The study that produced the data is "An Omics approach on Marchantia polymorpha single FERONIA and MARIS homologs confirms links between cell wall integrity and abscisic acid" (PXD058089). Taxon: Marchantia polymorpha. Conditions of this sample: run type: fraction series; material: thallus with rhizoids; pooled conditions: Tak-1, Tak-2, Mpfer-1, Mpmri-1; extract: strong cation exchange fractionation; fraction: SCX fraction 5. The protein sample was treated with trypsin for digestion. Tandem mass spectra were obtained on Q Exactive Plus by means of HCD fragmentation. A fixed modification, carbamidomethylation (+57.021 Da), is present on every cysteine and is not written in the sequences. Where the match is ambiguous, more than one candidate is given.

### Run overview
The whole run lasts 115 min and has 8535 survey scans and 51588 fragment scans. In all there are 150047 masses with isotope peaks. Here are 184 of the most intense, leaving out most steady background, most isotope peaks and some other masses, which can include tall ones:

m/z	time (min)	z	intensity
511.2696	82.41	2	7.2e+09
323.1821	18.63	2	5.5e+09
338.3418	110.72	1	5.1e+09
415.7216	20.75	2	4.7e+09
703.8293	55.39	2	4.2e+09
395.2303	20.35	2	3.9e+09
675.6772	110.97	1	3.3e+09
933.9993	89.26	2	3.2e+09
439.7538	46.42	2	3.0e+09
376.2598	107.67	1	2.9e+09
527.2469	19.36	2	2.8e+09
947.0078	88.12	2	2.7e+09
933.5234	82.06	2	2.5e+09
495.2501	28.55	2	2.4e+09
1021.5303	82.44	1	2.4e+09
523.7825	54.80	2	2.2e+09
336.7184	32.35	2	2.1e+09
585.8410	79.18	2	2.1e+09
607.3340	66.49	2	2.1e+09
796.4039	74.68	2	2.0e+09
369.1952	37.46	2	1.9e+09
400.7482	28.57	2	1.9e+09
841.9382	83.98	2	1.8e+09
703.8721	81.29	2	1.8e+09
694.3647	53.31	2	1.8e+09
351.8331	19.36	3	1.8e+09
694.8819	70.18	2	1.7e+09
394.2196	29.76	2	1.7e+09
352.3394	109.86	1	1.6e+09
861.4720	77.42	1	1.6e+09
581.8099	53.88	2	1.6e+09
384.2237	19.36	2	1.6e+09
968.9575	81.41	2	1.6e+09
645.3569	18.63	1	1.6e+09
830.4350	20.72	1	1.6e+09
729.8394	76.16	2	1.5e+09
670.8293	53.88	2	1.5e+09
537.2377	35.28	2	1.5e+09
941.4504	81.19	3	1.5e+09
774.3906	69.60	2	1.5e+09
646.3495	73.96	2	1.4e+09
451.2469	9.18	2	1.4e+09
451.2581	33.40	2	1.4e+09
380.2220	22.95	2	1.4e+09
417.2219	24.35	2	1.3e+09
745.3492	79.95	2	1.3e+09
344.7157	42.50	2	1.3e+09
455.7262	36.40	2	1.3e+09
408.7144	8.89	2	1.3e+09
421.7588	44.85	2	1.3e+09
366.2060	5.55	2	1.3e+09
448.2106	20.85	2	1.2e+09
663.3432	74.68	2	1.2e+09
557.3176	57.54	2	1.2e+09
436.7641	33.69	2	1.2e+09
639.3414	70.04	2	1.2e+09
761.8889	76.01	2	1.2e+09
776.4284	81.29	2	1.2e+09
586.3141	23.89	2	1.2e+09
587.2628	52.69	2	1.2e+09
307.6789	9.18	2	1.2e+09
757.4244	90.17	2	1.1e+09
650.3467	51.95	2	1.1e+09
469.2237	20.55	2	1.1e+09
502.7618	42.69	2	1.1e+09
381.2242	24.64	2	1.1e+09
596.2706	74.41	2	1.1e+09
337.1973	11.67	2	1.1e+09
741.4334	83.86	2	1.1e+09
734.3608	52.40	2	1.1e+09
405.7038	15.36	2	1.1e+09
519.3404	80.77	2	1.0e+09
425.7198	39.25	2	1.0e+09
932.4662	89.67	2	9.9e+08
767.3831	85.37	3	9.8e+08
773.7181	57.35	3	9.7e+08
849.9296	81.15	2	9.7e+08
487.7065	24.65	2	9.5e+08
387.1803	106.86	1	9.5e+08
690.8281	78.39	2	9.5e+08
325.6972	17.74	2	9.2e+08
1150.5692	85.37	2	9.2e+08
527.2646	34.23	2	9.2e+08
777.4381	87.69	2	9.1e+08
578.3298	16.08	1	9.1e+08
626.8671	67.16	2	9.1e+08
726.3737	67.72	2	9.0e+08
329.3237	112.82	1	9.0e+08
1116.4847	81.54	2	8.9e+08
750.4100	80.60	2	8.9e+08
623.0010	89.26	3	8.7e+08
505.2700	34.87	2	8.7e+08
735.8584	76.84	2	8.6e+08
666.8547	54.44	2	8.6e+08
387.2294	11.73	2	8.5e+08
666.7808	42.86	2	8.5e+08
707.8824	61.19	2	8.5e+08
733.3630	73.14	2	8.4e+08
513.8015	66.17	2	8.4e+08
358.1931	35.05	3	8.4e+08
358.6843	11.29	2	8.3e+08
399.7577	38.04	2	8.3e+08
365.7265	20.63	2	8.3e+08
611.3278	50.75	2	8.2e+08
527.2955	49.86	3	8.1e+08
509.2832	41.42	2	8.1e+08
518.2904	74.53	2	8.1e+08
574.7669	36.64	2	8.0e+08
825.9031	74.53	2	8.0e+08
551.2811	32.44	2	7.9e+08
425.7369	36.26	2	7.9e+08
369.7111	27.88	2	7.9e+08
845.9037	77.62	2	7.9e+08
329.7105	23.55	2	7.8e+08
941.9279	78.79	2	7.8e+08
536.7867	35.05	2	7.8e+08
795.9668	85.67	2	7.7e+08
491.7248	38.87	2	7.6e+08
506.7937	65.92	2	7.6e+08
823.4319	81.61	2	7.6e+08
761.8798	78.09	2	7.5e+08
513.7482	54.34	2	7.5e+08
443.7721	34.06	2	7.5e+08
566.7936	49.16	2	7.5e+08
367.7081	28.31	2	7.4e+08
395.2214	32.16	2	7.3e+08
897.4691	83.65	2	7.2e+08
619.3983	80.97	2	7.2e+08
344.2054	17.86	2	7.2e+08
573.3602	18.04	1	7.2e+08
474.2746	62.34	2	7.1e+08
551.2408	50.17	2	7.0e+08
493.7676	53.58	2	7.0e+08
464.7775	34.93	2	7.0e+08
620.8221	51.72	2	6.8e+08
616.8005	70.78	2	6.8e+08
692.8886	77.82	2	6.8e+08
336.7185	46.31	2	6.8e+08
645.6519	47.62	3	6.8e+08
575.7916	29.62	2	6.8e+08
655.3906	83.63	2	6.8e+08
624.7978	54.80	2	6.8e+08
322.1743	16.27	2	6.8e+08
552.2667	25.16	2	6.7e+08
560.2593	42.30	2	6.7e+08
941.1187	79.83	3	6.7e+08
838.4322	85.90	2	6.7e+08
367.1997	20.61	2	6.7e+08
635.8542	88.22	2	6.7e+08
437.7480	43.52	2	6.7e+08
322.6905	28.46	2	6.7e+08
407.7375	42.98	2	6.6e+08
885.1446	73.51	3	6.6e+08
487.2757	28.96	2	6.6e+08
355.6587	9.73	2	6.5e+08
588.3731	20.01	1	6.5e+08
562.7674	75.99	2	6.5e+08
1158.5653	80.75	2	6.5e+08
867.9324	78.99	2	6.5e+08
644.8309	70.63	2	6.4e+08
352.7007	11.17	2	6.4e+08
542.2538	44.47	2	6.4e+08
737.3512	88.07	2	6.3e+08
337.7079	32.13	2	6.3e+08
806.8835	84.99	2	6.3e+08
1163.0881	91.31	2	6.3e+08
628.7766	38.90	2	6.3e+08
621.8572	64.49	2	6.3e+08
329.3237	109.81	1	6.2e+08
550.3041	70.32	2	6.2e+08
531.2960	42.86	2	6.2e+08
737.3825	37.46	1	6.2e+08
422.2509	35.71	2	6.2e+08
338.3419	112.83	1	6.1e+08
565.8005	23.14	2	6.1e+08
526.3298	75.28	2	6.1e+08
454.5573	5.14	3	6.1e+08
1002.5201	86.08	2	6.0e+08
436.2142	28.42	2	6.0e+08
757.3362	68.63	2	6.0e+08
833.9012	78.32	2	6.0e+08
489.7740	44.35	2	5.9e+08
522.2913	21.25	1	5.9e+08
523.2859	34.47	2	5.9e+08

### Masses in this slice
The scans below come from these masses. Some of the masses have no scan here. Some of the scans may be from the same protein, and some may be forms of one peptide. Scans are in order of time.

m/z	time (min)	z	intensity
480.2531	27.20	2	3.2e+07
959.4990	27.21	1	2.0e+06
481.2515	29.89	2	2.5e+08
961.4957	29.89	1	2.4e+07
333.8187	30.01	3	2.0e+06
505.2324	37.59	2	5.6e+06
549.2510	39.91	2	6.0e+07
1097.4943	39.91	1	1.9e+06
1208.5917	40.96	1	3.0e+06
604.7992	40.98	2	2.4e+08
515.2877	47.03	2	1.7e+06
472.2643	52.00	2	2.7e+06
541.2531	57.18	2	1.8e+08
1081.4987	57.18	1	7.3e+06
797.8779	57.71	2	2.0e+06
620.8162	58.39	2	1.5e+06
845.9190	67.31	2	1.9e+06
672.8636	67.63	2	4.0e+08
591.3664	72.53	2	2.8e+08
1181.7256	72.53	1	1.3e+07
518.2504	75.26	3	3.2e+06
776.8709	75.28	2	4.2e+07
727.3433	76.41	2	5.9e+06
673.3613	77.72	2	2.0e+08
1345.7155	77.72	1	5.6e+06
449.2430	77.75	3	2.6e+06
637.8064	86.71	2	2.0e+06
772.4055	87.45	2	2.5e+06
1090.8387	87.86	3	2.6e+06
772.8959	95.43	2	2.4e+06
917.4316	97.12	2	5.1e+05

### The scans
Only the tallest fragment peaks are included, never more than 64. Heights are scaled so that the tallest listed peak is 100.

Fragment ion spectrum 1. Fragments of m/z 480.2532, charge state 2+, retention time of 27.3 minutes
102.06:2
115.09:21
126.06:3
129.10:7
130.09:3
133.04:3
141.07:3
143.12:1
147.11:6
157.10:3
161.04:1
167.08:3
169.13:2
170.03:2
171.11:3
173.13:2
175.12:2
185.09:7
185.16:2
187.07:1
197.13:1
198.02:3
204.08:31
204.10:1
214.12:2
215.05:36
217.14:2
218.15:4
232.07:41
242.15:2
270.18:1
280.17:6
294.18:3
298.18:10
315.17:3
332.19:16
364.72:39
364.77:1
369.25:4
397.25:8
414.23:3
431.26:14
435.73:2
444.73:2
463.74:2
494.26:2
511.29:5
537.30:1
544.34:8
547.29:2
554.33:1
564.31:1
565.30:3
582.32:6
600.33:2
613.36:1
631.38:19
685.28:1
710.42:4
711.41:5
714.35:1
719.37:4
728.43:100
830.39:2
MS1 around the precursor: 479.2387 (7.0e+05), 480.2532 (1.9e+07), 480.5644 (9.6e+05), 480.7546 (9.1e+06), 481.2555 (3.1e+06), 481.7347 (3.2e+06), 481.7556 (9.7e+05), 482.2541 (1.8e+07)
Fragment matches:
y1-H2O	129.10
y1-NH3	130.09
Imm-C(cam)	133.04
y1	147.11
internal PS-CO	157.10
internal PS-H2O	167.08
internal PS	185.09
a2	204.08
internal VN	214.12
y2	218.15
b2	232.07
internal PSI-H2O	280.17
internal PSI	298.18
y3-NH3	315.17
y3	332.19
y7²⁺	364.72
internal PSIV	397.25
y4-NH3	414.23
y4	431.26
y8-H2O²⁺	435.73
y8²⁺	444.73
internal PSIVN	511.29
y5	544.34
internal PSIVNA	582.32
y6-H2O	613.36
y6	631.38
y7-H2O	710.42
y7-NH3	711.41
y7	728.43
Peptide call: ACPSIVNAK
Reliability: 0.99
Source protein: glycerate dehydrogenase (AXG93_3384s1960, A0A176WGK2)

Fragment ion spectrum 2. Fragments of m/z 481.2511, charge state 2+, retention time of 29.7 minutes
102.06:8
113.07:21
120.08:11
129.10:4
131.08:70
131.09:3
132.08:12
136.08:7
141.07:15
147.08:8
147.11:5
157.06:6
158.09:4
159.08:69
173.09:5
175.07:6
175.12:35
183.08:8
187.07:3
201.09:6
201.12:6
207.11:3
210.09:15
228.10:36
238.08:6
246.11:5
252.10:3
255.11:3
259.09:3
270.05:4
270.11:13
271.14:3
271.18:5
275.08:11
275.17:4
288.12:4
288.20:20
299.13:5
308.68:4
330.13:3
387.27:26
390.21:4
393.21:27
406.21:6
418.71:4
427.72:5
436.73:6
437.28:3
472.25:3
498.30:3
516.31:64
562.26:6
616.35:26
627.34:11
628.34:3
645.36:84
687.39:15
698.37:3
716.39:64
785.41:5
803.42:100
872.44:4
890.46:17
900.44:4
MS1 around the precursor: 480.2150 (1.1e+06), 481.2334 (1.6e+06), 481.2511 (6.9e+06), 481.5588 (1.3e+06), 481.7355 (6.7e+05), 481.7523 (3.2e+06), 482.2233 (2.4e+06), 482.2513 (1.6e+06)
Fragment matches:
Imm-E	102.06
a2	131.08
b2-H2O	141.07
internal SS-CO	147.08
internal SS-H2O	157.06
y1-NH3	158.09
b2	159.08
internal AE-CO	173.09
internal SS	175.07
y1	175.12
internal AE-H2O	183.08
internal AE	201.09
b3-H2O	228.10
b3	246.11
internal EE	259.09
internal SAE-H2O	270.11
y2-NH3	271.18
internal SAE	288.12
y2	288.20
b4-H2O	299.13
internal AEE	330.13
y3	387.27
y7-H2O²⁺	393.21
y8-H2O²⁺	436.73
precursor-H2O²⁺	472.25
y4-H2O	498.30
y4	516.31
y5-H2O	627.34
y5	645.36
y6	716.39
y7-H2O	785.41
y7	803.42
y8-H2O	872.44
y8	890.46
Peptide call: ASSAEEVLR
Reliability: 0.99
Source protein: glycerate dehydrogenase (AXG93_3384s1960, A0A176WGK2)

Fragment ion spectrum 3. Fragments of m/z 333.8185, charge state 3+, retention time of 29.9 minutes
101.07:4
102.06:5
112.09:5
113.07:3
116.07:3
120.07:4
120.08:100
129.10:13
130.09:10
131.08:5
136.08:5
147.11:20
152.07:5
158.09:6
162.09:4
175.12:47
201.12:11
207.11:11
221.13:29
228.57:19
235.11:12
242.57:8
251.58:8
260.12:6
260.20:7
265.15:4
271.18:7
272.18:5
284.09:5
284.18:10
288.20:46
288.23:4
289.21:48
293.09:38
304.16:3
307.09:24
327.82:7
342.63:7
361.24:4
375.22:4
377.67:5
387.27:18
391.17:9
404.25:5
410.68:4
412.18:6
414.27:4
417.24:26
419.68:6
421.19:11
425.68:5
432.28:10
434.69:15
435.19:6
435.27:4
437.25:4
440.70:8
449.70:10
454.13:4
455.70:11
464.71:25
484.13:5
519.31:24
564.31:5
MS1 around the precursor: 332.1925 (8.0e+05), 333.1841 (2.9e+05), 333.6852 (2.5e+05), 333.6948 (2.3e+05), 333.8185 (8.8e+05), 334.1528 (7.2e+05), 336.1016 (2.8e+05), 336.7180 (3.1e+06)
Compared with scan 2, the neutral mass is about 37.95 Da heavier. Recurring here: scan 2's y1, y2 and y3.
Fragment matches:
Imm-E	102.06
Imm-R-NH3	112.09
a2	131.08
y1-NH3	158.09
y1	175.12
y2-NH3	271.18
y2	288.20
precursor-H2O³⁺	327.82
y6²⁺	377.67
y3	387.27
y7-H2O²⁺	412.18
y7²⁺	421.19
y8-H2O²⁺	455.70
y8²⁺	464.71
b5	484.13
Peptide call: ASSAEEVLR + a calcium ion in place of two protons (+37.947 Da) (site open)
Reliability: 0.90
Source protein: glycerate dehydrogenase (AXG93_3384s1960, A0A176WGK2)

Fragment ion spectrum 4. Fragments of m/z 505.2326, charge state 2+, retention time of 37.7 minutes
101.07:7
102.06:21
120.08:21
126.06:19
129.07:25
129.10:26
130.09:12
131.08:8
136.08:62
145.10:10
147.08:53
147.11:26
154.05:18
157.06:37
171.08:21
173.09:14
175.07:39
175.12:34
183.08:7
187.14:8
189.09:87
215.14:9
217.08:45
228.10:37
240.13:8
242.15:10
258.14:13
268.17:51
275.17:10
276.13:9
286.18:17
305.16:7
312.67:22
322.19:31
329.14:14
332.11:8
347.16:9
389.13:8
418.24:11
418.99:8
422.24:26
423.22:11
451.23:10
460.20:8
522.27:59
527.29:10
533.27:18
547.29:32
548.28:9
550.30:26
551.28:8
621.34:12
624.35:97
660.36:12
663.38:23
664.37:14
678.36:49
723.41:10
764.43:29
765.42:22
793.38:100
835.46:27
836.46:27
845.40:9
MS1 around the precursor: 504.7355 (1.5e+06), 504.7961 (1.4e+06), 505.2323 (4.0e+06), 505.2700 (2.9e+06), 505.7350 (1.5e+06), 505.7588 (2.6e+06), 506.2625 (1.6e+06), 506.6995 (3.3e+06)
Fragment matches:
Imm-E	102.06
Imm-F	120.08
y1	175.12
a2	189.09
b2	217.08
y2-NH3	305.16
y2	322.19
b3	332.11
b4	389.13
y3	451.23
y4	522.27
y5	621.34
y6	678.36
y7	793.38
Peptide call: SEDGVAEFR
Reliability: 0.99
Source protein: Superoxide dismutase copper/zinc binding domain-containing protein (Mp_6g09390, A0AAF6BQ79)

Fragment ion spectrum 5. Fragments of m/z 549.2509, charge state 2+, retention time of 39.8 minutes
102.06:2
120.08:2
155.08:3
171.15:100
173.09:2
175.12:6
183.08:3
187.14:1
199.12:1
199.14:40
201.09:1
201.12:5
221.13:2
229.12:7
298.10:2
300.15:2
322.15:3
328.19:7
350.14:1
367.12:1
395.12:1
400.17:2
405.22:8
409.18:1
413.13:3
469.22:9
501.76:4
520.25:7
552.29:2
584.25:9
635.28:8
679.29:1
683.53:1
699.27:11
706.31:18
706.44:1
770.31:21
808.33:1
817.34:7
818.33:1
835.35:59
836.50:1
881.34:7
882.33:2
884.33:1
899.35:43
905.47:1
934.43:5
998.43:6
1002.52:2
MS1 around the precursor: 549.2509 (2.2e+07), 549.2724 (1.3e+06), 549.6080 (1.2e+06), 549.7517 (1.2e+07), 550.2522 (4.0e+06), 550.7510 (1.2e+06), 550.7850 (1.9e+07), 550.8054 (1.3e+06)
Fragment matches:
Imm-E	102.06
Imm-F	120.08
a2	171.15
internal EA-CO	173.09
y1	175.12
internal EA-H2O	183.08
b2	199.14
internal EA	201.09
internal VE-CO	201.12
internal VE	229.12
internal VEA	300.15
y2	322.15
b3	328.19
y5²⁺	350.14
y3-CH4SO	405.22
y3	469.22
y4-CH4SO	520.25
y4	584.25
y5-CH4SO	635.28
y5	699.27
y6-CH4SO	706.31
y6	770.31
y7-CH4SO	835.35
y7-H2O	881.34
y7-NH3	882.33
y7	899.35
y8-CH4SO	934.43
y8	998.43
Peptide call: VVEADDFM[Oxidation]R
Reliability: 0.99
Source protein: glycerate dehydrogenase (AXG93_3384s1960, A0A176WGK2)

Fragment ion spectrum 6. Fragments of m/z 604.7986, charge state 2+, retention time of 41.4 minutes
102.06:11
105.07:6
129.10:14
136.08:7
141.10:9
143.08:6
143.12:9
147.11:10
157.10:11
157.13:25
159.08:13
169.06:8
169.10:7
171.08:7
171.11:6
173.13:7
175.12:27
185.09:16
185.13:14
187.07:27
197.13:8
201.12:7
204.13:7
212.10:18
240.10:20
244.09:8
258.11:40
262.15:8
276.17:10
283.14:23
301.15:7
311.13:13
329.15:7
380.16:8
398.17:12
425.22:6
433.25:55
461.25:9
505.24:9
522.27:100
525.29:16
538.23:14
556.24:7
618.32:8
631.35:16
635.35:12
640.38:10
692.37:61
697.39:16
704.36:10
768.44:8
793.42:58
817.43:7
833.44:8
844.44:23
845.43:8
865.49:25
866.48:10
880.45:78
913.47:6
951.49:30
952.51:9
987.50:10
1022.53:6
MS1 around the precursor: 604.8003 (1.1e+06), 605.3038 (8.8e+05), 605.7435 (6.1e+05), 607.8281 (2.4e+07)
Fragment matches:
a1	102.06
Imm-Y	136.08
internal AA	143.08
internal GL-CO	143.12
a2	159.08
b2-H2O	169.06
internal GL	171.11
y1	175.12
b2	187.07
b3-H2O	240.10
b3	258.11
y2	262.15
a4	301.15
b4-H2O	311.13
b4	329.15
b5-H2O	398.17
y3	425.22
y4-NH3	505.24
y4	522.27
b7-H2O	556.24
y5-NH3	618.32
y5	635.35
y6	692.37
y7	793.42
y8	880.45
y9	951.49
y10	1022.53
Peptide call: EGAASTGLPYSR
Reliability: 0.99
Source protein: Superoxide dismutase copper/zinc binding domain-containing protein (Mp_6g09390, A0AAF6BQ79)

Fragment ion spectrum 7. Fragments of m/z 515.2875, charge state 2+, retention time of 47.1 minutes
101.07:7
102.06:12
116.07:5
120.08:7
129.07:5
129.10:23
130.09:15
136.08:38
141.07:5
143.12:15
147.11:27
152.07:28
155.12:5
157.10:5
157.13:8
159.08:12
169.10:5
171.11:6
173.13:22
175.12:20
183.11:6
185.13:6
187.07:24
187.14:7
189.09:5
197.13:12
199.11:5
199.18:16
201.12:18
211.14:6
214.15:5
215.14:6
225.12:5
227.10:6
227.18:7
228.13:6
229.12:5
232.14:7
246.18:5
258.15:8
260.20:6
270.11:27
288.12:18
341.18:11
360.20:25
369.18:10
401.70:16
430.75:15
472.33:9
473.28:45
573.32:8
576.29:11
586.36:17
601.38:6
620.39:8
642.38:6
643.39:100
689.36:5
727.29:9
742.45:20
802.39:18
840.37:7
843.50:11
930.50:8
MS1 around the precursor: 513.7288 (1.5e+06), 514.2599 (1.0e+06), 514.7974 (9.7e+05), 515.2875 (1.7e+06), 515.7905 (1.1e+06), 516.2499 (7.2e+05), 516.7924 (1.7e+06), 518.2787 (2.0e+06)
Fragment matches:
a2	159.08
y1	175.12
b2	187.07
y2	232.14
internal TVG	258.15
b3-H2O	270.11
b3	288.12
y4	360.20
b4-H2O	369.18
y5	473.28
y6	586.36
y7	643.39
y8	742.45
y9	843.50
Peptide call: GQ[Deamidated]TVGIIGAGR
Reliability: 0.98
Source protein: glycerate dehydrogenase (AXG93_3384s1960, A0A176WGK2)

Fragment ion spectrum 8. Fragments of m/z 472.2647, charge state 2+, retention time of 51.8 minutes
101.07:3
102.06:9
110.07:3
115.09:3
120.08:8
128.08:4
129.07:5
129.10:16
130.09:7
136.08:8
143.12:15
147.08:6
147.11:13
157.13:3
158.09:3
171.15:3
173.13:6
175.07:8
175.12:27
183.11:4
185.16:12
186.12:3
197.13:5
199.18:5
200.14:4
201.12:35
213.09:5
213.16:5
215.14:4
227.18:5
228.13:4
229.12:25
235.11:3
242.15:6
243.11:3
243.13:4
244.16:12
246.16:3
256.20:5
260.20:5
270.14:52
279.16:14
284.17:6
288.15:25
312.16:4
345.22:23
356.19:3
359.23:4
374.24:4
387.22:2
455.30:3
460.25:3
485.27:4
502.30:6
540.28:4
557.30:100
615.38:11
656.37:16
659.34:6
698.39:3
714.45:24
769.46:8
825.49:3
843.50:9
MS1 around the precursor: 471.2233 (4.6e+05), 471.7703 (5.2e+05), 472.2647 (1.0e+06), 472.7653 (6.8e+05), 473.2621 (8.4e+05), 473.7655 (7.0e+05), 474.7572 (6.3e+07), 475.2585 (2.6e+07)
Fragment matches:
a2	147.08
y1-NH3	158.09
internal SL-CO	173.13
b2	175.07
y1	175.12
internal SL-H2O	183.11
internal LV-CO	185.16
internal VP	197.13
internal SL	201.12
internal PD	213.09
internal LV	213.16
y2	246.16
b3-H2O	270.14
y5²⁺	279.16
b3	288.15
internal VPD	312.16
y3	345.22
a4	359.23
b4	387.22
y4	460.25
y5-NH3	540.28
y5	557.30
y6	656.37
y7	769.46
Peptide call: SSLVPDVAR
Reliability: 0.99
Source protein: Superoxide dismutase copper/zinc binding domain-containing protein (Mp_6g09390, A0AAF6BQ79)

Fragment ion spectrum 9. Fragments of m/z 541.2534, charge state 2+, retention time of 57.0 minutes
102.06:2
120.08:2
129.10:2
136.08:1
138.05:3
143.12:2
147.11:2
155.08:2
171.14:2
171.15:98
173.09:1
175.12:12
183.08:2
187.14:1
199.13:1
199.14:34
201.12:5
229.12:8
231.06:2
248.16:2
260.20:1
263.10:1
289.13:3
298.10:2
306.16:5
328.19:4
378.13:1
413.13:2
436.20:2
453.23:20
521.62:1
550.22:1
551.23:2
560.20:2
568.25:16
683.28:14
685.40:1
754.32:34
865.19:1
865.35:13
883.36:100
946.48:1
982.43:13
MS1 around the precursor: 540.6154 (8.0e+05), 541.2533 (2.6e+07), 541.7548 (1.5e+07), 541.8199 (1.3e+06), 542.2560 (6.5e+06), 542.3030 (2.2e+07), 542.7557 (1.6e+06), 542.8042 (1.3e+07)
Compared with scan 5, this peptide measures about 15.99 Da lighter. The peaks in common include that scan's b2, b3 and y1. Moved by the same mass: scan 5's y2 to 306.16, y3 to 453.23, y4 to 568.25, y5 to 683.28, y6 to 754.32.
Fragment matches:
Imm-E	102.06
Imm-F	120.08
a2	171.15
y1	175.12
b2	199.14
internal VE-CO	201.12
internal VE	229.12
internal DD	231.06
internal DF	263.10
y2-NH3	289.13
y2	306.16
b3	328.19
internal DDF	378.13
y3-NH3	436.20
y3	453.23
y4-NH3	551.23
y4	568.25
y5	683.28
y6	754.32
y7-H2O	865.35
y7	883.36
y8	982.43
Peptide call: VVEADDFMR
Reliability: 0.99
Source protein: glycerate dehydrogenase (AXG93_3384s1960, A0A176WGK2)

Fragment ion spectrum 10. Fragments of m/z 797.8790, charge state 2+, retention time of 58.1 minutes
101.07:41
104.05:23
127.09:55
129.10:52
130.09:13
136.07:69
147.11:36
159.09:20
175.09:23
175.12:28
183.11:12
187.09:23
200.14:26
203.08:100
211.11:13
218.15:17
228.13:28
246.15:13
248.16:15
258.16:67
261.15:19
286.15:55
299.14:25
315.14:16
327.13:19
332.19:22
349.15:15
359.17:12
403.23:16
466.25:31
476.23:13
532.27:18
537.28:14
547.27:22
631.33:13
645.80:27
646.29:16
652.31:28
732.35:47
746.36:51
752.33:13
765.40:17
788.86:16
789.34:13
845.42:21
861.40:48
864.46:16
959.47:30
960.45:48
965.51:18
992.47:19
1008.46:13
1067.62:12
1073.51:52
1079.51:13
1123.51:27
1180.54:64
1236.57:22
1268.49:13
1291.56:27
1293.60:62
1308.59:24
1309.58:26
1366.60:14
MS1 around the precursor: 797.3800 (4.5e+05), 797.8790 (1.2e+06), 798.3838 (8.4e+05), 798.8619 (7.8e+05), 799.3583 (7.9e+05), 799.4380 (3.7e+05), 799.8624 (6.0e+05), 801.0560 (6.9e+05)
Fragment matches:
Imm-M	104.05
y1-H2O	129.10
y1-NH3	130.09
Imm-Y	136.07
y1	147.11
a2	175.09
b2	203.08
internal AVG	228.13
y2	261.15
y3	332.19
b4	359.17
y4	403.23
y5	532.27
y6	631.33
y14²⁺	732.35
y7	746.36
y9	959.47
y10	1073.51
y11	1236.57
y12	1293.60
Peptide call: MAVGYNNVDVEAANK
Reliability: 0.99
Source protein: glycerate dehydrogenase (AXG93_3384s1960, A0A176WGK2)

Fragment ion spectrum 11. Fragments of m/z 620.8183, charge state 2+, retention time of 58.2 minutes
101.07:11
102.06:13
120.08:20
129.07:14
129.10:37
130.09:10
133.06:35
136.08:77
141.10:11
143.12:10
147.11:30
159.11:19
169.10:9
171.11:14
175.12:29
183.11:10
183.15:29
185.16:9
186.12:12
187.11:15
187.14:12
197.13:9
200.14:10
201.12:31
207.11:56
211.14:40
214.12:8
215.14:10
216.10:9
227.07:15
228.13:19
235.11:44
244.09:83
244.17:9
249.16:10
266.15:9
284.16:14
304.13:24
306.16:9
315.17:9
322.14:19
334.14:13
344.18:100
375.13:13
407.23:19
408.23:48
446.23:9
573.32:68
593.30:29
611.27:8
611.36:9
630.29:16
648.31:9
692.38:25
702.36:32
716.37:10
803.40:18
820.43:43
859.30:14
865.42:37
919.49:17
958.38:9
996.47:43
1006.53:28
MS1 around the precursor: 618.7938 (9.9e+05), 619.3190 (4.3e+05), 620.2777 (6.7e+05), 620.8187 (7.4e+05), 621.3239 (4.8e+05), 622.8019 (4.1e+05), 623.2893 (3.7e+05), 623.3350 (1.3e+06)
Fragment matches:
Imm-Q	101.07
Imm-F	120.08
y1-H2O	129.10
y1-NH3	130.09
Imm-Y	136.08
y1	147.11
y2-H2O	186.12
y2-NH3	187.11
a2	207.11
b2	235.11
b3-H2O	304.13
y4-NH3	315.17
b3	322.14
y5	446.23
y6	593.30
y7	692.38
y8-NH3	803.40
y8	820.43
y9	919.49
y10	1006.53
Peptide call: AYSVQVFNAGGK
Reliability: 0.99
Source protein: glycerate dehydrogenase (AXG93_3384s1960, A0A176WGK2)

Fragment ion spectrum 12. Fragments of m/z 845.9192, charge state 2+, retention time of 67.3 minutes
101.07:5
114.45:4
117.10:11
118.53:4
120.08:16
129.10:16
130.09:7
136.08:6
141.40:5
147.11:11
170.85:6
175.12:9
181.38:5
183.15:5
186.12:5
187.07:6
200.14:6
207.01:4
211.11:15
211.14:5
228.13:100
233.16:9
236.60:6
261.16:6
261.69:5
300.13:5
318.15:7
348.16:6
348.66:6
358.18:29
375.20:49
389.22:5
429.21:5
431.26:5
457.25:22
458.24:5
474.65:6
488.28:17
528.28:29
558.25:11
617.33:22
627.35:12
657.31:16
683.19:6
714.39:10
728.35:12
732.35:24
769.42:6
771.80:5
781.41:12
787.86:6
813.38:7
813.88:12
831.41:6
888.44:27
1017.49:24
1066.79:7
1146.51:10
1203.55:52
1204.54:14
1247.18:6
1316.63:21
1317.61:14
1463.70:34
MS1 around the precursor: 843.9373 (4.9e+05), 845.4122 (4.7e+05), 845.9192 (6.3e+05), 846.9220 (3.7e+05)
Fragment matches:
Imm-Q	101.07
Imm-F	120.08
y1-H2O	129.10
y1-NH3	130.09
y1	147.11
internal GE	187.07
a2	200.14
b2-NH3	211.11
b2	228.13
internal FL-CO	233.16
internal FL	261.16
b3-NH3	358.18
b3	375.20
y4	431.26
b4	488.28
b5-NH3	528.28
y6	617.33
y7	732.35
y15-NH3²⁺	787.86
y8	831.41
y9	888.44
y10	1017.49
y11	1146.51
b11	1203.55
y13	1316.63
b13	1317.61
y14	1463.70
Peptide call: VQFLGEEGVDEGGVQK
Reliability: 0.99
Source protein: HECT-type E3 ubiquitin transferase (AXG93_4022s1170, A0A176W0W9)

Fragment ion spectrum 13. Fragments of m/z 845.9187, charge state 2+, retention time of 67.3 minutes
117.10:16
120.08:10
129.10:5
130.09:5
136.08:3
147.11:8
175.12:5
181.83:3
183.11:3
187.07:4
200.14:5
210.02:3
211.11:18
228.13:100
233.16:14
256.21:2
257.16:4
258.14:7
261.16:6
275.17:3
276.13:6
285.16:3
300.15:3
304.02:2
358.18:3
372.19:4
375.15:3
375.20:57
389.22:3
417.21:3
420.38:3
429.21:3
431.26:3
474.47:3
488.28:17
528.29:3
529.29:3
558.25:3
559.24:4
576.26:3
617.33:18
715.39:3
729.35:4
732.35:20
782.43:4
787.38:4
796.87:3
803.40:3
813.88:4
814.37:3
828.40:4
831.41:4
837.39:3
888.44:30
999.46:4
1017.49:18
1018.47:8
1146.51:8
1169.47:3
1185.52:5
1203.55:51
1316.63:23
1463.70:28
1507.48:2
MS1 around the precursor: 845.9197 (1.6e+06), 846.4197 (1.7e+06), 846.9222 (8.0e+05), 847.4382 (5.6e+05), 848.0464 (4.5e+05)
Same precursor as scan 12 and at about the same time. Recurring here: scan 12's y6, y7, y8, y9, y10, y11, y13 and y14.
Fragment matches:
Imm-F	120.08
y1-H2O	129.10
y1-NH3	130.09
y1	147.11
internal GE	187.07
a2	200.14
b2-NH3	211.11
b2	228.13
internal FL-CO	233.16
y2-H2O	257.16
y2-NH3	258.14
internal FL	261.16
y2	275.17
internal QF	276.13
internal GVQ	285.16
internal LGE	300.15
b3-NH3	358.18
b3	375.20
internal QFL	389.22
y4	431.26
b4	488.28
b5-NH3	528.29
y6	617.33
y7	732.35
y15-H2O²⁺	787.38
b7	803.40
y8	831.41
precursor-NH3²⁺	837.39
y9	888.44
y10-H2O	999.46
y10	1017.49
y11	1146.51
b11-H2O	1185.52
b11	1203.55
y13	1316.63
y14	1463.70
Peptide call: VQFLGEEGVDEGGVQK
Reliability: 0.99
Source protein: HECT-type E3 ubiquitin transferase (AXG93_4022s1170, A0A176W0W9)

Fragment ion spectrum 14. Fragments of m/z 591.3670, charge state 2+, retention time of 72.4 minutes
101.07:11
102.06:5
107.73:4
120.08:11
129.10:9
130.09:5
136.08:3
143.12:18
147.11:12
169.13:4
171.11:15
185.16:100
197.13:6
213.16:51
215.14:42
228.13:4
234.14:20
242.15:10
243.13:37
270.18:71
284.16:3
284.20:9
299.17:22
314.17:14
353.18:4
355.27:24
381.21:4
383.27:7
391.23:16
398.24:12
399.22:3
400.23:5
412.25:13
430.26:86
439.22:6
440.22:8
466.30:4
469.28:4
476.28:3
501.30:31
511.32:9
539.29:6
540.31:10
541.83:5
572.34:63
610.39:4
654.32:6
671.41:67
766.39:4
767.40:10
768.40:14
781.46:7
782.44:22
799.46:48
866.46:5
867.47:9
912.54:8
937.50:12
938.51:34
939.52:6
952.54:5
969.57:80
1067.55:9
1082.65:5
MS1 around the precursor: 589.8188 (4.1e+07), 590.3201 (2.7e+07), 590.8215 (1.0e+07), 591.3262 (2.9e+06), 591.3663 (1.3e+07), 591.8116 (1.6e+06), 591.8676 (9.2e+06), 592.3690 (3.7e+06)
Fragment matches:
Imm-Q	101.07
y1-H2O	129.10
y1-NH3	130.09
internal LG-CO	143.12
y1	147.11
internal PV-CO	169.13
internal LG	171.11
a2	185.16
internal PV	197.13
b2	213.16
internal QV	228.13
y2	234.14
internal LQ	242.15
b3	270.18
internal PVS	284.16
internal LGL	284.20
internal GLQ	299.17
a4	355.27
b4	383.27
y8-H2O²⁺	391.23
internal GLQV	398.24
y8²⁺	400.23
y4-H2O	412.25
y4	430.26
y10-H2O²⁺	476.28
y5	501.30
b5	511.32
y11²⁺	541.83
y6	572.34
b6	610.39
y7	671.41
y8-H2O	781.46
y8-NH3	782.44
y8	799.46
y9	912.54
y10-NH3	952.54
y10	969.57
y11	1082.65
Peptide call: VLGLQVAAPVSK
Reliability: 0.99
Source protein: glycerate dehydrogenase (AXG93_3384s1960, A0A176WGK2)

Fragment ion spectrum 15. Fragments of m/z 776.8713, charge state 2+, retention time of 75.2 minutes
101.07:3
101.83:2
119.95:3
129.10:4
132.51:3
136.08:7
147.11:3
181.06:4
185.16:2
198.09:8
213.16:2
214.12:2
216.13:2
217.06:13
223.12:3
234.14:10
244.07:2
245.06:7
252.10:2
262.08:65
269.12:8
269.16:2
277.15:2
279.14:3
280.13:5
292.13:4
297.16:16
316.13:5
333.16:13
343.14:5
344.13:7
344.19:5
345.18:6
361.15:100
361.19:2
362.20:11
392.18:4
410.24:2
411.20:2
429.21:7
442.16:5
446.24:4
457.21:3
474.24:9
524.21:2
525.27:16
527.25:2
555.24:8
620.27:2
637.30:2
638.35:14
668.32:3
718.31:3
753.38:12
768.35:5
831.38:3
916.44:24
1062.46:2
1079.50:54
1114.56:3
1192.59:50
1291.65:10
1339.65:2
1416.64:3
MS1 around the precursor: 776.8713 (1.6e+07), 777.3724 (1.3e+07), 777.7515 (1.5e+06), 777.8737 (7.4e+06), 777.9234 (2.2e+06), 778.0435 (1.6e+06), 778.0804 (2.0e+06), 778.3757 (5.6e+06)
Fragment matches:
Imm-Q	101.07
y1-H2O	129.10
Imm-Y	136.08
y1	147.11
internal VI-CO	185.16
b2-CH4SO	198.09
internal VI	213.16
internal NV	214.12
y2-H2O	216.13
y2	234.14
b2-H2O	244.07
b2-NH3	245.06
b2	262.08
internal IY	277.15
internal YQ	292.13
b3-CH4SO	297.16
a3	333.16
b3-H2O	343.14
b3-NH3	344.13
y3-H2O	344.19
y3-NH3	345.18
b3	361.15
y3	362.20
internal YDL	392.18
b4-CH4SO	410.24
internal YYD	442.16
a4	446.24
b4-NH3	457.21
b4	474.24
y4	525.27
internal IYYD	555.24
b5-NH3	620.27
b5	637.30
y5	638.35
y6	753.38
precursor-NH3²⁺	768.35
y7	916.44
y8	1079.50
y9	1192.59
y10	1291.65
Peptide call: M[Oxidation]NVIYYDLYQSK
Reliability: 0.99
Source protein: glycerate dehydrogenase (AXG93_3384s1960, A0A176WGK2)

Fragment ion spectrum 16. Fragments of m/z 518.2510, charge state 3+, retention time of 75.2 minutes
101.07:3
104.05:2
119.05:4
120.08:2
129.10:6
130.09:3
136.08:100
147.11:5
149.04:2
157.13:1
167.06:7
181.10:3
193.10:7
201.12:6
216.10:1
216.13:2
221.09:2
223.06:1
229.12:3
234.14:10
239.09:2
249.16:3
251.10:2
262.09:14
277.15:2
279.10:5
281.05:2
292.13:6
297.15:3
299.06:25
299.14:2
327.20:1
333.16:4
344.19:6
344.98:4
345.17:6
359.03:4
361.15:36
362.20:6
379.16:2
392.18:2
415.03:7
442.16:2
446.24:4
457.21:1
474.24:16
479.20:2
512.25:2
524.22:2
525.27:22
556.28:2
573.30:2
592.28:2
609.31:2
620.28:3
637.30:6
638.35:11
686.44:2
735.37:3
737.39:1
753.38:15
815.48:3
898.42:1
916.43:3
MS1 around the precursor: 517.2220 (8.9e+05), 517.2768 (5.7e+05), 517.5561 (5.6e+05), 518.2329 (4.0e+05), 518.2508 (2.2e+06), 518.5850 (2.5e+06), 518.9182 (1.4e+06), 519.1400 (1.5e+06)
The same neutral mass as scan 15, at another charge and at about the same time. Shared peaks include that scan's b5, y1, y2, y3, y4, y5, y6 and y7.
Fragment matches:
Imm-Q	101.07
Imm-M	104.05
y1-H2O	129.10
y1-NH3	130.09
Imm-Y	136.08
y1	147.11
internal DL-CO	201.12
internal QS	216.10
y2-H2O	216.13
internal DL	229.12
y2	234.14
internal IY-CO	249.16
internal YD-CO	251.10
b2	262.09
internal IY	277.15
internal YD	279.10
internal YQ	292.13
b3-CH4SO	297.15
internal NVI	327.20
a3	333.16
y3-H2O	344.19
y3-NH3	345.17
b3	361.15
y3	362.20
internal YQS	379.16
internal YDL	392.18
internal YYD	442.16
a4	446.24
b4-NH3	457.21
b4	474.24
precursor-H2O³⁺	512.25
y4	525.27
b5-CH4SO	573.30
a5	609.31
b5-NH3	620.28
b5	637.30
y5	638.35
y6-H2O	735.37
y6	753.38
y7	916.43
Peptide call: M[Oxidation]NVIYYDLYQSK
Reliability: 0.99
Source protein: glycerate dehydrogenase (AXG93_3384s1960, A0A176WGK2)

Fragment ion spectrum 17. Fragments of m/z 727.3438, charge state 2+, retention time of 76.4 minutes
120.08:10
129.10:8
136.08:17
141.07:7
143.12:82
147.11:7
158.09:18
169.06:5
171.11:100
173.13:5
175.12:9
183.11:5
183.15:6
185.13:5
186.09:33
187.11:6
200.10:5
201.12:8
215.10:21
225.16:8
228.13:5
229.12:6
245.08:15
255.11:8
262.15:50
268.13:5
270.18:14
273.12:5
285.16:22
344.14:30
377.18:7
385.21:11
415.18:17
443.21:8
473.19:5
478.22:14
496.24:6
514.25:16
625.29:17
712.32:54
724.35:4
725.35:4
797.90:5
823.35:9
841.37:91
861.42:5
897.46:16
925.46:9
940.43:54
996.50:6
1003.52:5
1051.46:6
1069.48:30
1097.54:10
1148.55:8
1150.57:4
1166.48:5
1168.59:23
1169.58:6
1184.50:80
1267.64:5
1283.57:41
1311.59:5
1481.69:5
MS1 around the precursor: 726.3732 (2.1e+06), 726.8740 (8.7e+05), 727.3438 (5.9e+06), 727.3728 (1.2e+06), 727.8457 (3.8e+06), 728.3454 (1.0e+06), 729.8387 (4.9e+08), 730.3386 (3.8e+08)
Fragment matches:
Imm-F	120.08
a2	143.12
y1-NH3	158.09
b2	171.11
y1	175.12
internal VD-CO	187.11
internal EV-CO	201.12
internal VD	215.10
internal EV	229.12
internal DE	245.08
y2	262.15
b3	270.18
internal VDE	344.14
y3	377.18
b4	385.21
internal VVDE	443.21
internal DEVE	473.19
y4	478.22
b5-H2O	496.24
b5	514.25
y5	625.29
y6	712.32
b7-H2O	724.35
y7-H2O	823.35
y7	841.37
y8	940.43
y9-H2O	1051.46
y9	1069.48
y10-H2O	1166.48
y10	1184.50
y11	1283.57
Peptide call: AVVDEVESFTDSR
Reliability: 0.99
Source protein: Uncharacterized protein (Mp_1g20650, A0AAF6ASC9)

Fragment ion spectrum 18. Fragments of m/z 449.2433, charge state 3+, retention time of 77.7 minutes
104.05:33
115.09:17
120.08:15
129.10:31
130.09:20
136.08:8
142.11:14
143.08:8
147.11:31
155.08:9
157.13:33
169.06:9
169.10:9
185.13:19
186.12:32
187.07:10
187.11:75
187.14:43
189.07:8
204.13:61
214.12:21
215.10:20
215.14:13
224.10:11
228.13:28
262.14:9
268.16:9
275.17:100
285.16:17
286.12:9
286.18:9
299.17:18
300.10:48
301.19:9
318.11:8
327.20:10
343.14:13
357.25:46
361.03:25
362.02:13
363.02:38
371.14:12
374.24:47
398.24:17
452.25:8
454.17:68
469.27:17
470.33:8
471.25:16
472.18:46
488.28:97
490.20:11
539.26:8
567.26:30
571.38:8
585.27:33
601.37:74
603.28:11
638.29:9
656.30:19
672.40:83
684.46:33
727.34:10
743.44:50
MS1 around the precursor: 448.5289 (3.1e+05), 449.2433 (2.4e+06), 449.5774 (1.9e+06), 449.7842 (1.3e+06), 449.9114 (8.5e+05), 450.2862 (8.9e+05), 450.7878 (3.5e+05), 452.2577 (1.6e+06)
Fragment matches:
Imm-M	104.05
internal AA-CO	115.09
y1-H2O	129.10
y1-NH3	130.09
internal AA	143.08
y1	147.11
internal LA-CO	157.13
b2-H2O	169.06
internal LA	185.13
y2-H2O	186.12
b2	187.07
y2-NH3	187.11
internal TL-CO	187.14
internal GM	189.07
y2	204.13
internal NV	214.12
internal TL	215.14
internal LN	228.13
internal ATL-H2O	268.16
y3	275.17
internal NVA	285.16
internal ATL	286.18
internal ALN	299.17
b3-H2O	300.10
y6²⁺	301.19
b3	318.11
internal LNV	327.20
b4-H2O	371.14
y4	374.24
internal ALNV	398.24
y5-NH3	471.25
b5-H2O	472.18
y5	488.28
b5	490.20
b6-H2O	585.27
y6	601.37
b6	603.28
b7-H2O	656.30
y7	672.40
b8-H2O	727.34
y8	743.44
Peptide call: EGMATLAALNVAGK
Reliability: 0.99
Source protein: glycerate dehydrogenase (AXG93_3384s1960, A0A176WGK2)

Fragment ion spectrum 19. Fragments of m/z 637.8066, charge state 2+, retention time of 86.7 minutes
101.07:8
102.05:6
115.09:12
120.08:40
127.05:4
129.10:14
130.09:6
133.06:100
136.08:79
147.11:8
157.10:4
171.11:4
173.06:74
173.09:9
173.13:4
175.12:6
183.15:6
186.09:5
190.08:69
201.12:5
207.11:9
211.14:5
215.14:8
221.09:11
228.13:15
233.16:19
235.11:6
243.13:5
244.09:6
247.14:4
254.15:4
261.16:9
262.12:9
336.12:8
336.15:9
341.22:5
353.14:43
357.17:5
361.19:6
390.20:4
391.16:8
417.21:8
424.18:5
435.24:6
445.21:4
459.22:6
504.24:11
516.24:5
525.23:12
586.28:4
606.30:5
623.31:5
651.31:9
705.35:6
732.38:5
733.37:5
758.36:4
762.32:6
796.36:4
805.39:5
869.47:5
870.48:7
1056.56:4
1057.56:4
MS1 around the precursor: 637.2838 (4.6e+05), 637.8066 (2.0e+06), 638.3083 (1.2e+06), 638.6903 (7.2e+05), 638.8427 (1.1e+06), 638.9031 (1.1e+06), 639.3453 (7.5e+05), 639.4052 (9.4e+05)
Fragment matches:
Imm-E	102.05
Imm-F	120.08
y1	133.06
Imm-Y	136.08
y2-NH3	173.06
internal TA	173.09
internal VT-CO	173.13
y2	190.08
internal VT	201.12
internal AY-CO	207.11
internal LE-CO	215.14
internal YG	221.09
a2	233.16
internal AY	235.11
internal LE	243.13
internal EN	244.09
internal FV	247.14
b2	261.16
internal NF	262.12
y3-NH3	336.12
internal TAY	336.15
y3	353.14
internal LEN	357.17
internal NFV	361.19
b3	390.20
internal ENF	391.16
y4	424.18
b4	504.24
y5	525.23
a5	623.31
b5	651.31
Peptide call: FLENFVTAYGN
Reliability: 0.99
Source protein: glycerate dehydrogenase (AXG93_3384s1960, A0A176WGK2)

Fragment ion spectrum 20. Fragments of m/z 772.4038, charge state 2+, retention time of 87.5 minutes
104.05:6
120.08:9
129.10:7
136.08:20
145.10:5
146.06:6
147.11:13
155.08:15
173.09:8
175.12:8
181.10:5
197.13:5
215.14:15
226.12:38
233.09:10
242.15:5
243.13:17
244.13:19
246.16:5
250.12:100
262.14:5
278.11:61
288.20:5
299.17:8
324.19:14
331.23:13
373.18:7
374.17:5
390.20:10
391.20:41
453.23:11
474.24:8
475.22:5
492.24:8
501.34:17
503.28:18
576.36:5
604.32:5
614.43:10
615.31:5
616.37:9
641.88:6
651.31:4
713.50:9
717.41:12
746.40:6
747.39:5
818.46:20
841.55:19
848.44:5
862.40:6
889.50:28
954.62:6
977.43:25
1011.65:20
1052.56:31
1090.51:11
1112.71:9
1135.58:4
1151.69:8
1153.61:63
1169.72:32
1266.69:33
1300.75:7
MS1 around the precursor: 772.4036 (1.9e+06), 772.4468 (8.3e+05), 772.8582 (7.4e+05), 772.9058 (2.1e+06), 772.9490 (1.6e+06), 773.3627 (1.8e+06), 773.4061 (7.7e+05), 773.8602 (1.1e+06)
Fragment matches:
y1-H2O	129.10
Imm-Y	136.08
y1	147.11
internal IT-H2O	197.13
internal IT	215.14
internal LQ	242.15
y2-H2O	244.13
a2	250.12
y2	262.14
b2	278.11
b3-NH3	374.17
y3	390.20
b3	391.20
b4-NH3	475.22
b4	492.24
y4	503.28
y5	616.37
y6	717.41
y7	818.46
y8	889.50
y9	1052.56
y10	1153.61
y11	1266.69
Peptide call: NYITYATTLLQDK
Reliability: 0.99
Source protein: DNA/RNA-binding protein Alba-like domain-containing protein (Mp_3g02600, A0AAF6AWR5)
Apparently also in the isolation window: ATAMGTGIQVIGIALK/2 at m/z 772.45, with b2 173.09, y3 331.23, y5 501.34, y6 614.43, y8 841.55, y10 1011.65, y11 1112.71, y12 1169.72

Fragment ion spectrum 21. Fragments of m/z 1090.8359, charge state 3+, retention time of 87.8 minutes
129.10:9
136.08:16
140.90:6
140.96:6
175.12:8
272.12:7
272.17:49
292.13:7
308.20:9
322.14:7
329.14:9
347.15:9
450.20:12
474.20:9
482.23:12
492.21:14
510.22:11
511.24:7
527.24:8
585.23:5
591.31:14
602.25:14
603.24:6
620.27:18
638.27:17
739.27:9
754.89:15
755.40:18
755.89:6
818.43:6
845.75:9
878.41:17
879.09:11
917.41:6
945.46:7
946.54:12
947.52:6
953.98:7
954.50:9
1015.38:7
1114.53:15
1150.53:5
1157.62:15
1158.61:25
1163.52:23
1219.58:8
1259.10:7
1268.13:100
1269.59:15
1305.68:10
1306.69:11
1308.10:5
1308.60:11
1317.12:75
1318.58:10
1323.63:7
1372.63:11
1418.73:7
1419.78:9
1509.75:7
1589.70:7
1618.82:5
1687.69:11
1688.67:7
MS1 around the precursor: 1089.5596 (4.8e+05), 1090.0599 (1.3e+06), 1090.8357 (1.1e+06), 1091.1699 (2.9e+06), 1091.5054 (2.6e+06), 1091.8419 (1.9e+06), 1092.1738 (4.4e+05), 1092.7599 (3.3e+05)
Fragment matches:
Imm-Y	136.08
y1	175.12
b3-H2O	272.12
y2	272.17
internal YQ	292.13
internal PPL	308.20
internal TGY	322.14
b4-H2O	329.14
b4	347.15
internal TGYQ	450.20
a5	482.23
b5-H2O	492.21
b5	510.22
internal PPLPAD	591.31
b6-H2O	620.27
b6	638.27
y7	739.27
y9-H3PO4	917.41
b9	945.46
y9	1015.38
y21-H3PO4²⁺	1114.53
y21²⁺	1163.52
y23-H3PO4²⁺	1219.58
y24-H3PO4²⁺	1268.13
y24-H2O²⁺	1308.10
y24-NH3²⁺	1308.60
y24²⁺	1317.12
b25²⁺	1323.63
y25-NH3²⁺	1372.63
y15-H3PO4	1589.70
y15	1687.69
Peptide call: TSTGYQPPLPADQVKPLAEFDFEGGEGS[Phospho]PR
Reliability: 0.85
Source protein: DNA/RNA-binding protein Alba-like domain-containing protein (Mp_3g02600, A0AAF6AWR5)

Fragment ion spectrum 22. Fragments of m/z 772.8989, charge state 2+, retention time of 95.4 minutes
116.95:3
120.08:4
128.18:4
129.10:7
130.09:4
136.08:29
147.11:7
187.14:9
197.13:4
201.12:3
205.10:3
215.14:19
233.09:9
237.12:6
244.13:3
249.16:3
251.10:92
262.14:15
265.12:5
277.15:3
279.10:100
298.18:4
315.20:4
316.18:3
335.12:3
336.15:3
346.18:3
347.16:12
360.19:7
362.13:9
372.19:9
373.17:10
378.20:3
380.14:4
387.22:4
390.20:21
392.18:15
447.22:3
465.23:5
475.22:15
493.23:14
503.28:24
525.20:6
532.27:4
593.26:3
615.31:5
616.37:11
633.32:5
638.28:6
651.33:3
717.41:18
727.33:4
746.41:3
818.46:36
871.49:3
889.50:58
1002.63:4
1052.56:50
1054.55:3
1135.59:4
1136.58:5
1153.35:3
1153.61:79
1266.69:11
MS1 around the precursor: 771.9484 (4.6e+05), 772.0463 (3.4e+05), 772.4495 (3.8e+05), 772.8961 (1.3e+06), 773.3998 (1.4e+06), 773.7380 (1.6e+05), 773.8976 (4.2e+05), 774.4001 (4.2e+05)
Relative to scan 20, this peptide measures about 0.99 Da heavier. Shared peaks include that scan's y4, y5, y6, y7, y8, y9, y10 and y11. Moved by the same mass: scan 20's b2 to 279.10, b3 to 392.18, b4 to 493.23.
Fragment matches:
y1-H2O	129.10
y1-NH3	130.09
Imm-Y	136.08
y1	147.11
internal IT-CO	187.14
internal IT-H2O	197.13
internal IT	215.14
internal TY-CO	237.12
y2-H2O	244.13
internal YI-CO	249.16
a2	251.10
y2	262.14
internal TY	265.12
internal YI	277.15
b2	279.10
internal TTL-H2O	298.18
internal TTL	316.18
internal TYA	336.15
internal YIT-H2O	360.19
y3-H2O	372.19
y3-NH3	373.17
internal YIT	378.20
internal ATTL	387.22
y3	390.20
b3	392.18
a4	465.23
b4-H2O	475.22
b4	493.23
y4	503.28
y5	616.37
b5-H2O	638.28
y6	717.41
b6	727.33
y7	818.46
y8-H2O	871.49
y8	889.50
y9	1052.56
y10-H2O	1135.59
y10-NH3	1136.58
y10	1153.61
y11	1266.69
Peptide call: N[Deamidated]YITYATTLLQDK
Reliability: 0.99
Source protein: DNA/RNA-binding protein Alba-like domain-containing protein (Mp_3g02600, A0AAF6AWR5)

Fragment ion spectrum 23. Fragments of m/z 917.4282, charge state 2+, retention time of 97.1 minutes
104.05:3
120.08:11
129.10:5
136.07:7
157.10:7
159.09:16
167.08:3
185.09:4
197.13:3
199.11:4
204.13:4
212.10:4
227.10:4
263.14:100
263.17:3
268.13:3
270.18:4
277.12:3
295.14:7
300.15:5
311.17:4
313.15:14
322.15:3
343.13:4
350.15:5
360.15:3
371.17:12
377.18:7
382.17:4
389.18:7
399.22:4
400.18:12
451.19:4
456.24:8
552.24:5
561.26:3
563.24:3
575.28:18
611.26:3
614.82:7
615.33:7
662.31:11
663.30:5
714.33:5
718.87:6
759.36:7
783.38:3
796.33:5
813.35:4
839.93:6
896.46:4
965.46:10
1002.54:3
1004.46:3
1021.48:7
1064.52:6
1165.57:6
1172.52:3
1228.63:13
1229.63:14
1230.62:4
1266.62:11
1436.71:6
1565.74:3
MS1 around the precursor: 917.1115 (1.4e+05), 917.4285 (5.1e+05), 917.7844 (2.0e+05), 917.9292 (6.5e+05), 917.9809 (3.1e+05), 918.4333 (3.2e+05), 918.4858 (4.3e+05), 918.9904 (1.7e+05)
Fragment matches:
Imm-F	120.08
Imm-Y	136.07
Imm-W	159.09
b2-H2O	185.09
internal PV	197.13
internal PT	199.11
internal NP	212.10
y2	263.14
internal PTN-H2O	295.14
internal NPV	311.17
internal PTN	313.15
internal WY-CO	322.15
internal WY	350.15
y3-NH3	360.15
b3-H2O	371.17
y3	377.18
b3	389.18
internal SPTN	400.18
internal TWY	451.19
b4	552.24
y5	575.28
internal WYFN	611.26
y6	662.31
b6-NH3	796.33
b6	813.35
y9-NH3	1004.46
y9	1021.48
b9	1172.52
Peptide call: TTWYFNPVYSPTNPF
Reliability: 0.99
Source protein: DNA/RNA-binding protein Alba-like domain-containing protein (Mp_3g02600, A0AAF6AWR5)

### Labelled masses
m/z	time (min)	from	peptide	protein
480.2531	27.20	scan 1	ACPSIVNAK	glycerate dehydrogenase (A0A176WGK2)
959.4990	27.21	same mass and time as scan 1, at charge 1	ACPSIVNAK	glycerate dehydrogenase (A0A176WGK2)
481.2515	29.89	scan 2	ASSAEEVLR	glycerate dehydrogenase (A0A176WGK2)
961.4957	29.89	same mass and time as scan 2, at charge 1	ASSAEEVLR	glycerate dehydrogenase (A0A176WGK2)
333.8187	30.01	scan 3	ASSAEEVLR, carrying a calcium ion in place of two protons (+37.947 Da) at an undetermined site	glycerate dehydrogenase (A0A176WGK2)
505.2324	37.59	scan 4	SEDGVAEFR	Superoxide dismutase copper/zinc binding domain-containing protein (A0AAF6BQ79)
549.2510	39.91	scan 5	VVEADDFM[Oxidation]R	glycerate dehydrogenase (A0A176WGK2)
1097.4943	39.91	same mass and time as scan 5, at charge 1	VVEADDFM[Oxidation]R	glycerate dehydrogenase (A0A176WGK2)
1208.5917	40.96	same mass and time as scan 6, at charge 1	EGAASTGLPYSR	Superoxide dismutase copper/zinc binding domain-containing protein (A0AAF6BQ79)
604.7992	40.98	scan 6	EGAASTGLPYSR	Superoxide dismutase copper/zinc binding domain-containing protein (A0AAF6BQ79)
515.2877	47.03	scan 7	GQ[Deamidated]TVGIIGAGR	glycerate dehydrogenase (A0A176WGK2)
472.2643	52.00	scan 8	SSLVPDVAR	Superoxide dismutase copper/zinc binding domain-containing protein (A0AAF6BQ79)
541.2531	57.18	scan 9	VVEADDFMR	glycerate dehydrogenase (A0A176WGK2)
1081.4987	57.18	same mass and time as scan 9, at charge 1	VVEADDFMR	glycerate dehydrogenase (A0A176WGK2)
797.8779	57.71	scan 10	MAVGYNNVDVEAANK	glycerate dehydrogenase (A0A176WGK2)
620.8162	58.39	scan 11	AYSVQVFNAGGK	glycerate dehydrogenase (A0A176WGK2)
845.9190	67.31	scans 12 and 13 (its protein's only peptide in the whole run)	VQFLGEEGVDEGGVQK	HECT-type E3 ubiquitin transferase (A0A176W0W9) (rests on one peptide)
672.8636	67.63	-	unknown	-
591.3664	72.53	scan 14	VLGLQVAAPVSK	glycerate dehydrogenase (A0A176WGK2)
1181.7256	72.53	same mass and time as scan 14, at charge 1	VLGLQVAAPVSK	glycerate dehydrogenase (A0A176WGK2)
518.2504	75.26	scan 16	M[Oxidation]NVIYYDLYQSK	glycerate dehydrogenase (A0A176WGK2)
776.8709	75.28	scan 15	M[Oxidation]NVIYYDLYQSK	glycerate dehydrogenase (A0A176WGK2)
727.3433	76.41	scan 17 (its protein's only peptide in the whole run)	AVVDEVESFTDSR	Uncharacterized protein (A0AAF6ASC9) (rests on one peptide)
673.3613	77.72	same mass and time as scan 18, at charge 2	EGMATLAALNVAGK	glycerate dehydrogenase (A0A176WGK2)
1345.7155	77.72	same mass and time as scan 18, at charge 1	EGMATLAALNVAGK	glycerate dehydrogenase (A0A176WGK2)
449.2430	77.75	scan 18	EGMATLAALNVAGK	glycerate dehydrogenase (A0A176WGK2)
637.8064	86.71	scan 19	FLENFVTAYGN	glycerate dehydrogenase (A0A176WGK2)
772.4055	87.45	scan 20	NYITYATTLLQDK	DNA/RNA-binding protein Alba-like domain-containing protein (A0AAF6AWR5)
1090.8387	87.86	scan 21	TSTGYQPPLPADQVKPLAEFDFEGGEGS[Phospho]PR	DNA/RNA-binding protein Alba-like domain-containing protein (A0AAF6AWR5)
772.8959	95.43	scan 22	N[Deamidated]YITYATTLLQDK	DNA/RNA-binding protein Alba-like domain-containing protein (A0AAF6AWR5)
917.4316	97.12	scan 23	TTWYFNPVYSPTNPF	DNA/RNA-binding protein Alba-like domain-containing protein (A0AAF6AWR5)

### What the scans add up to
- Scans 1, 2, 3, 5, 7, 9, 10, 11, 14, 15, 16, 18 and 19: 10 peptides of glycerate dehydrogenase (AXG93_3384s1960, A0A176WGK2). These scans cover residues 3-14, 92-106, 192-200, 219-229, 244-266, 281-289, 403-416 and 442-462 of its 463 residues.
- Scans 4, 6 and 8: 3 peptides of Superoxide dismutase copper/zinc binding domain-containing protein (Mp_6g09390, A0AAF6BQ79). These scans cover residues 25-33, 105-113 and 157-168 of its 270 residues.
- Scans 20, 21, 22 and 23: 3 peptides of DNA/RNA-binding protein Alba-like domain-containing protein (Mp_3g02600, A0AAF6AWR5). These scans cover residues 31-43, 120-149 and 285-299 of its 299 residues.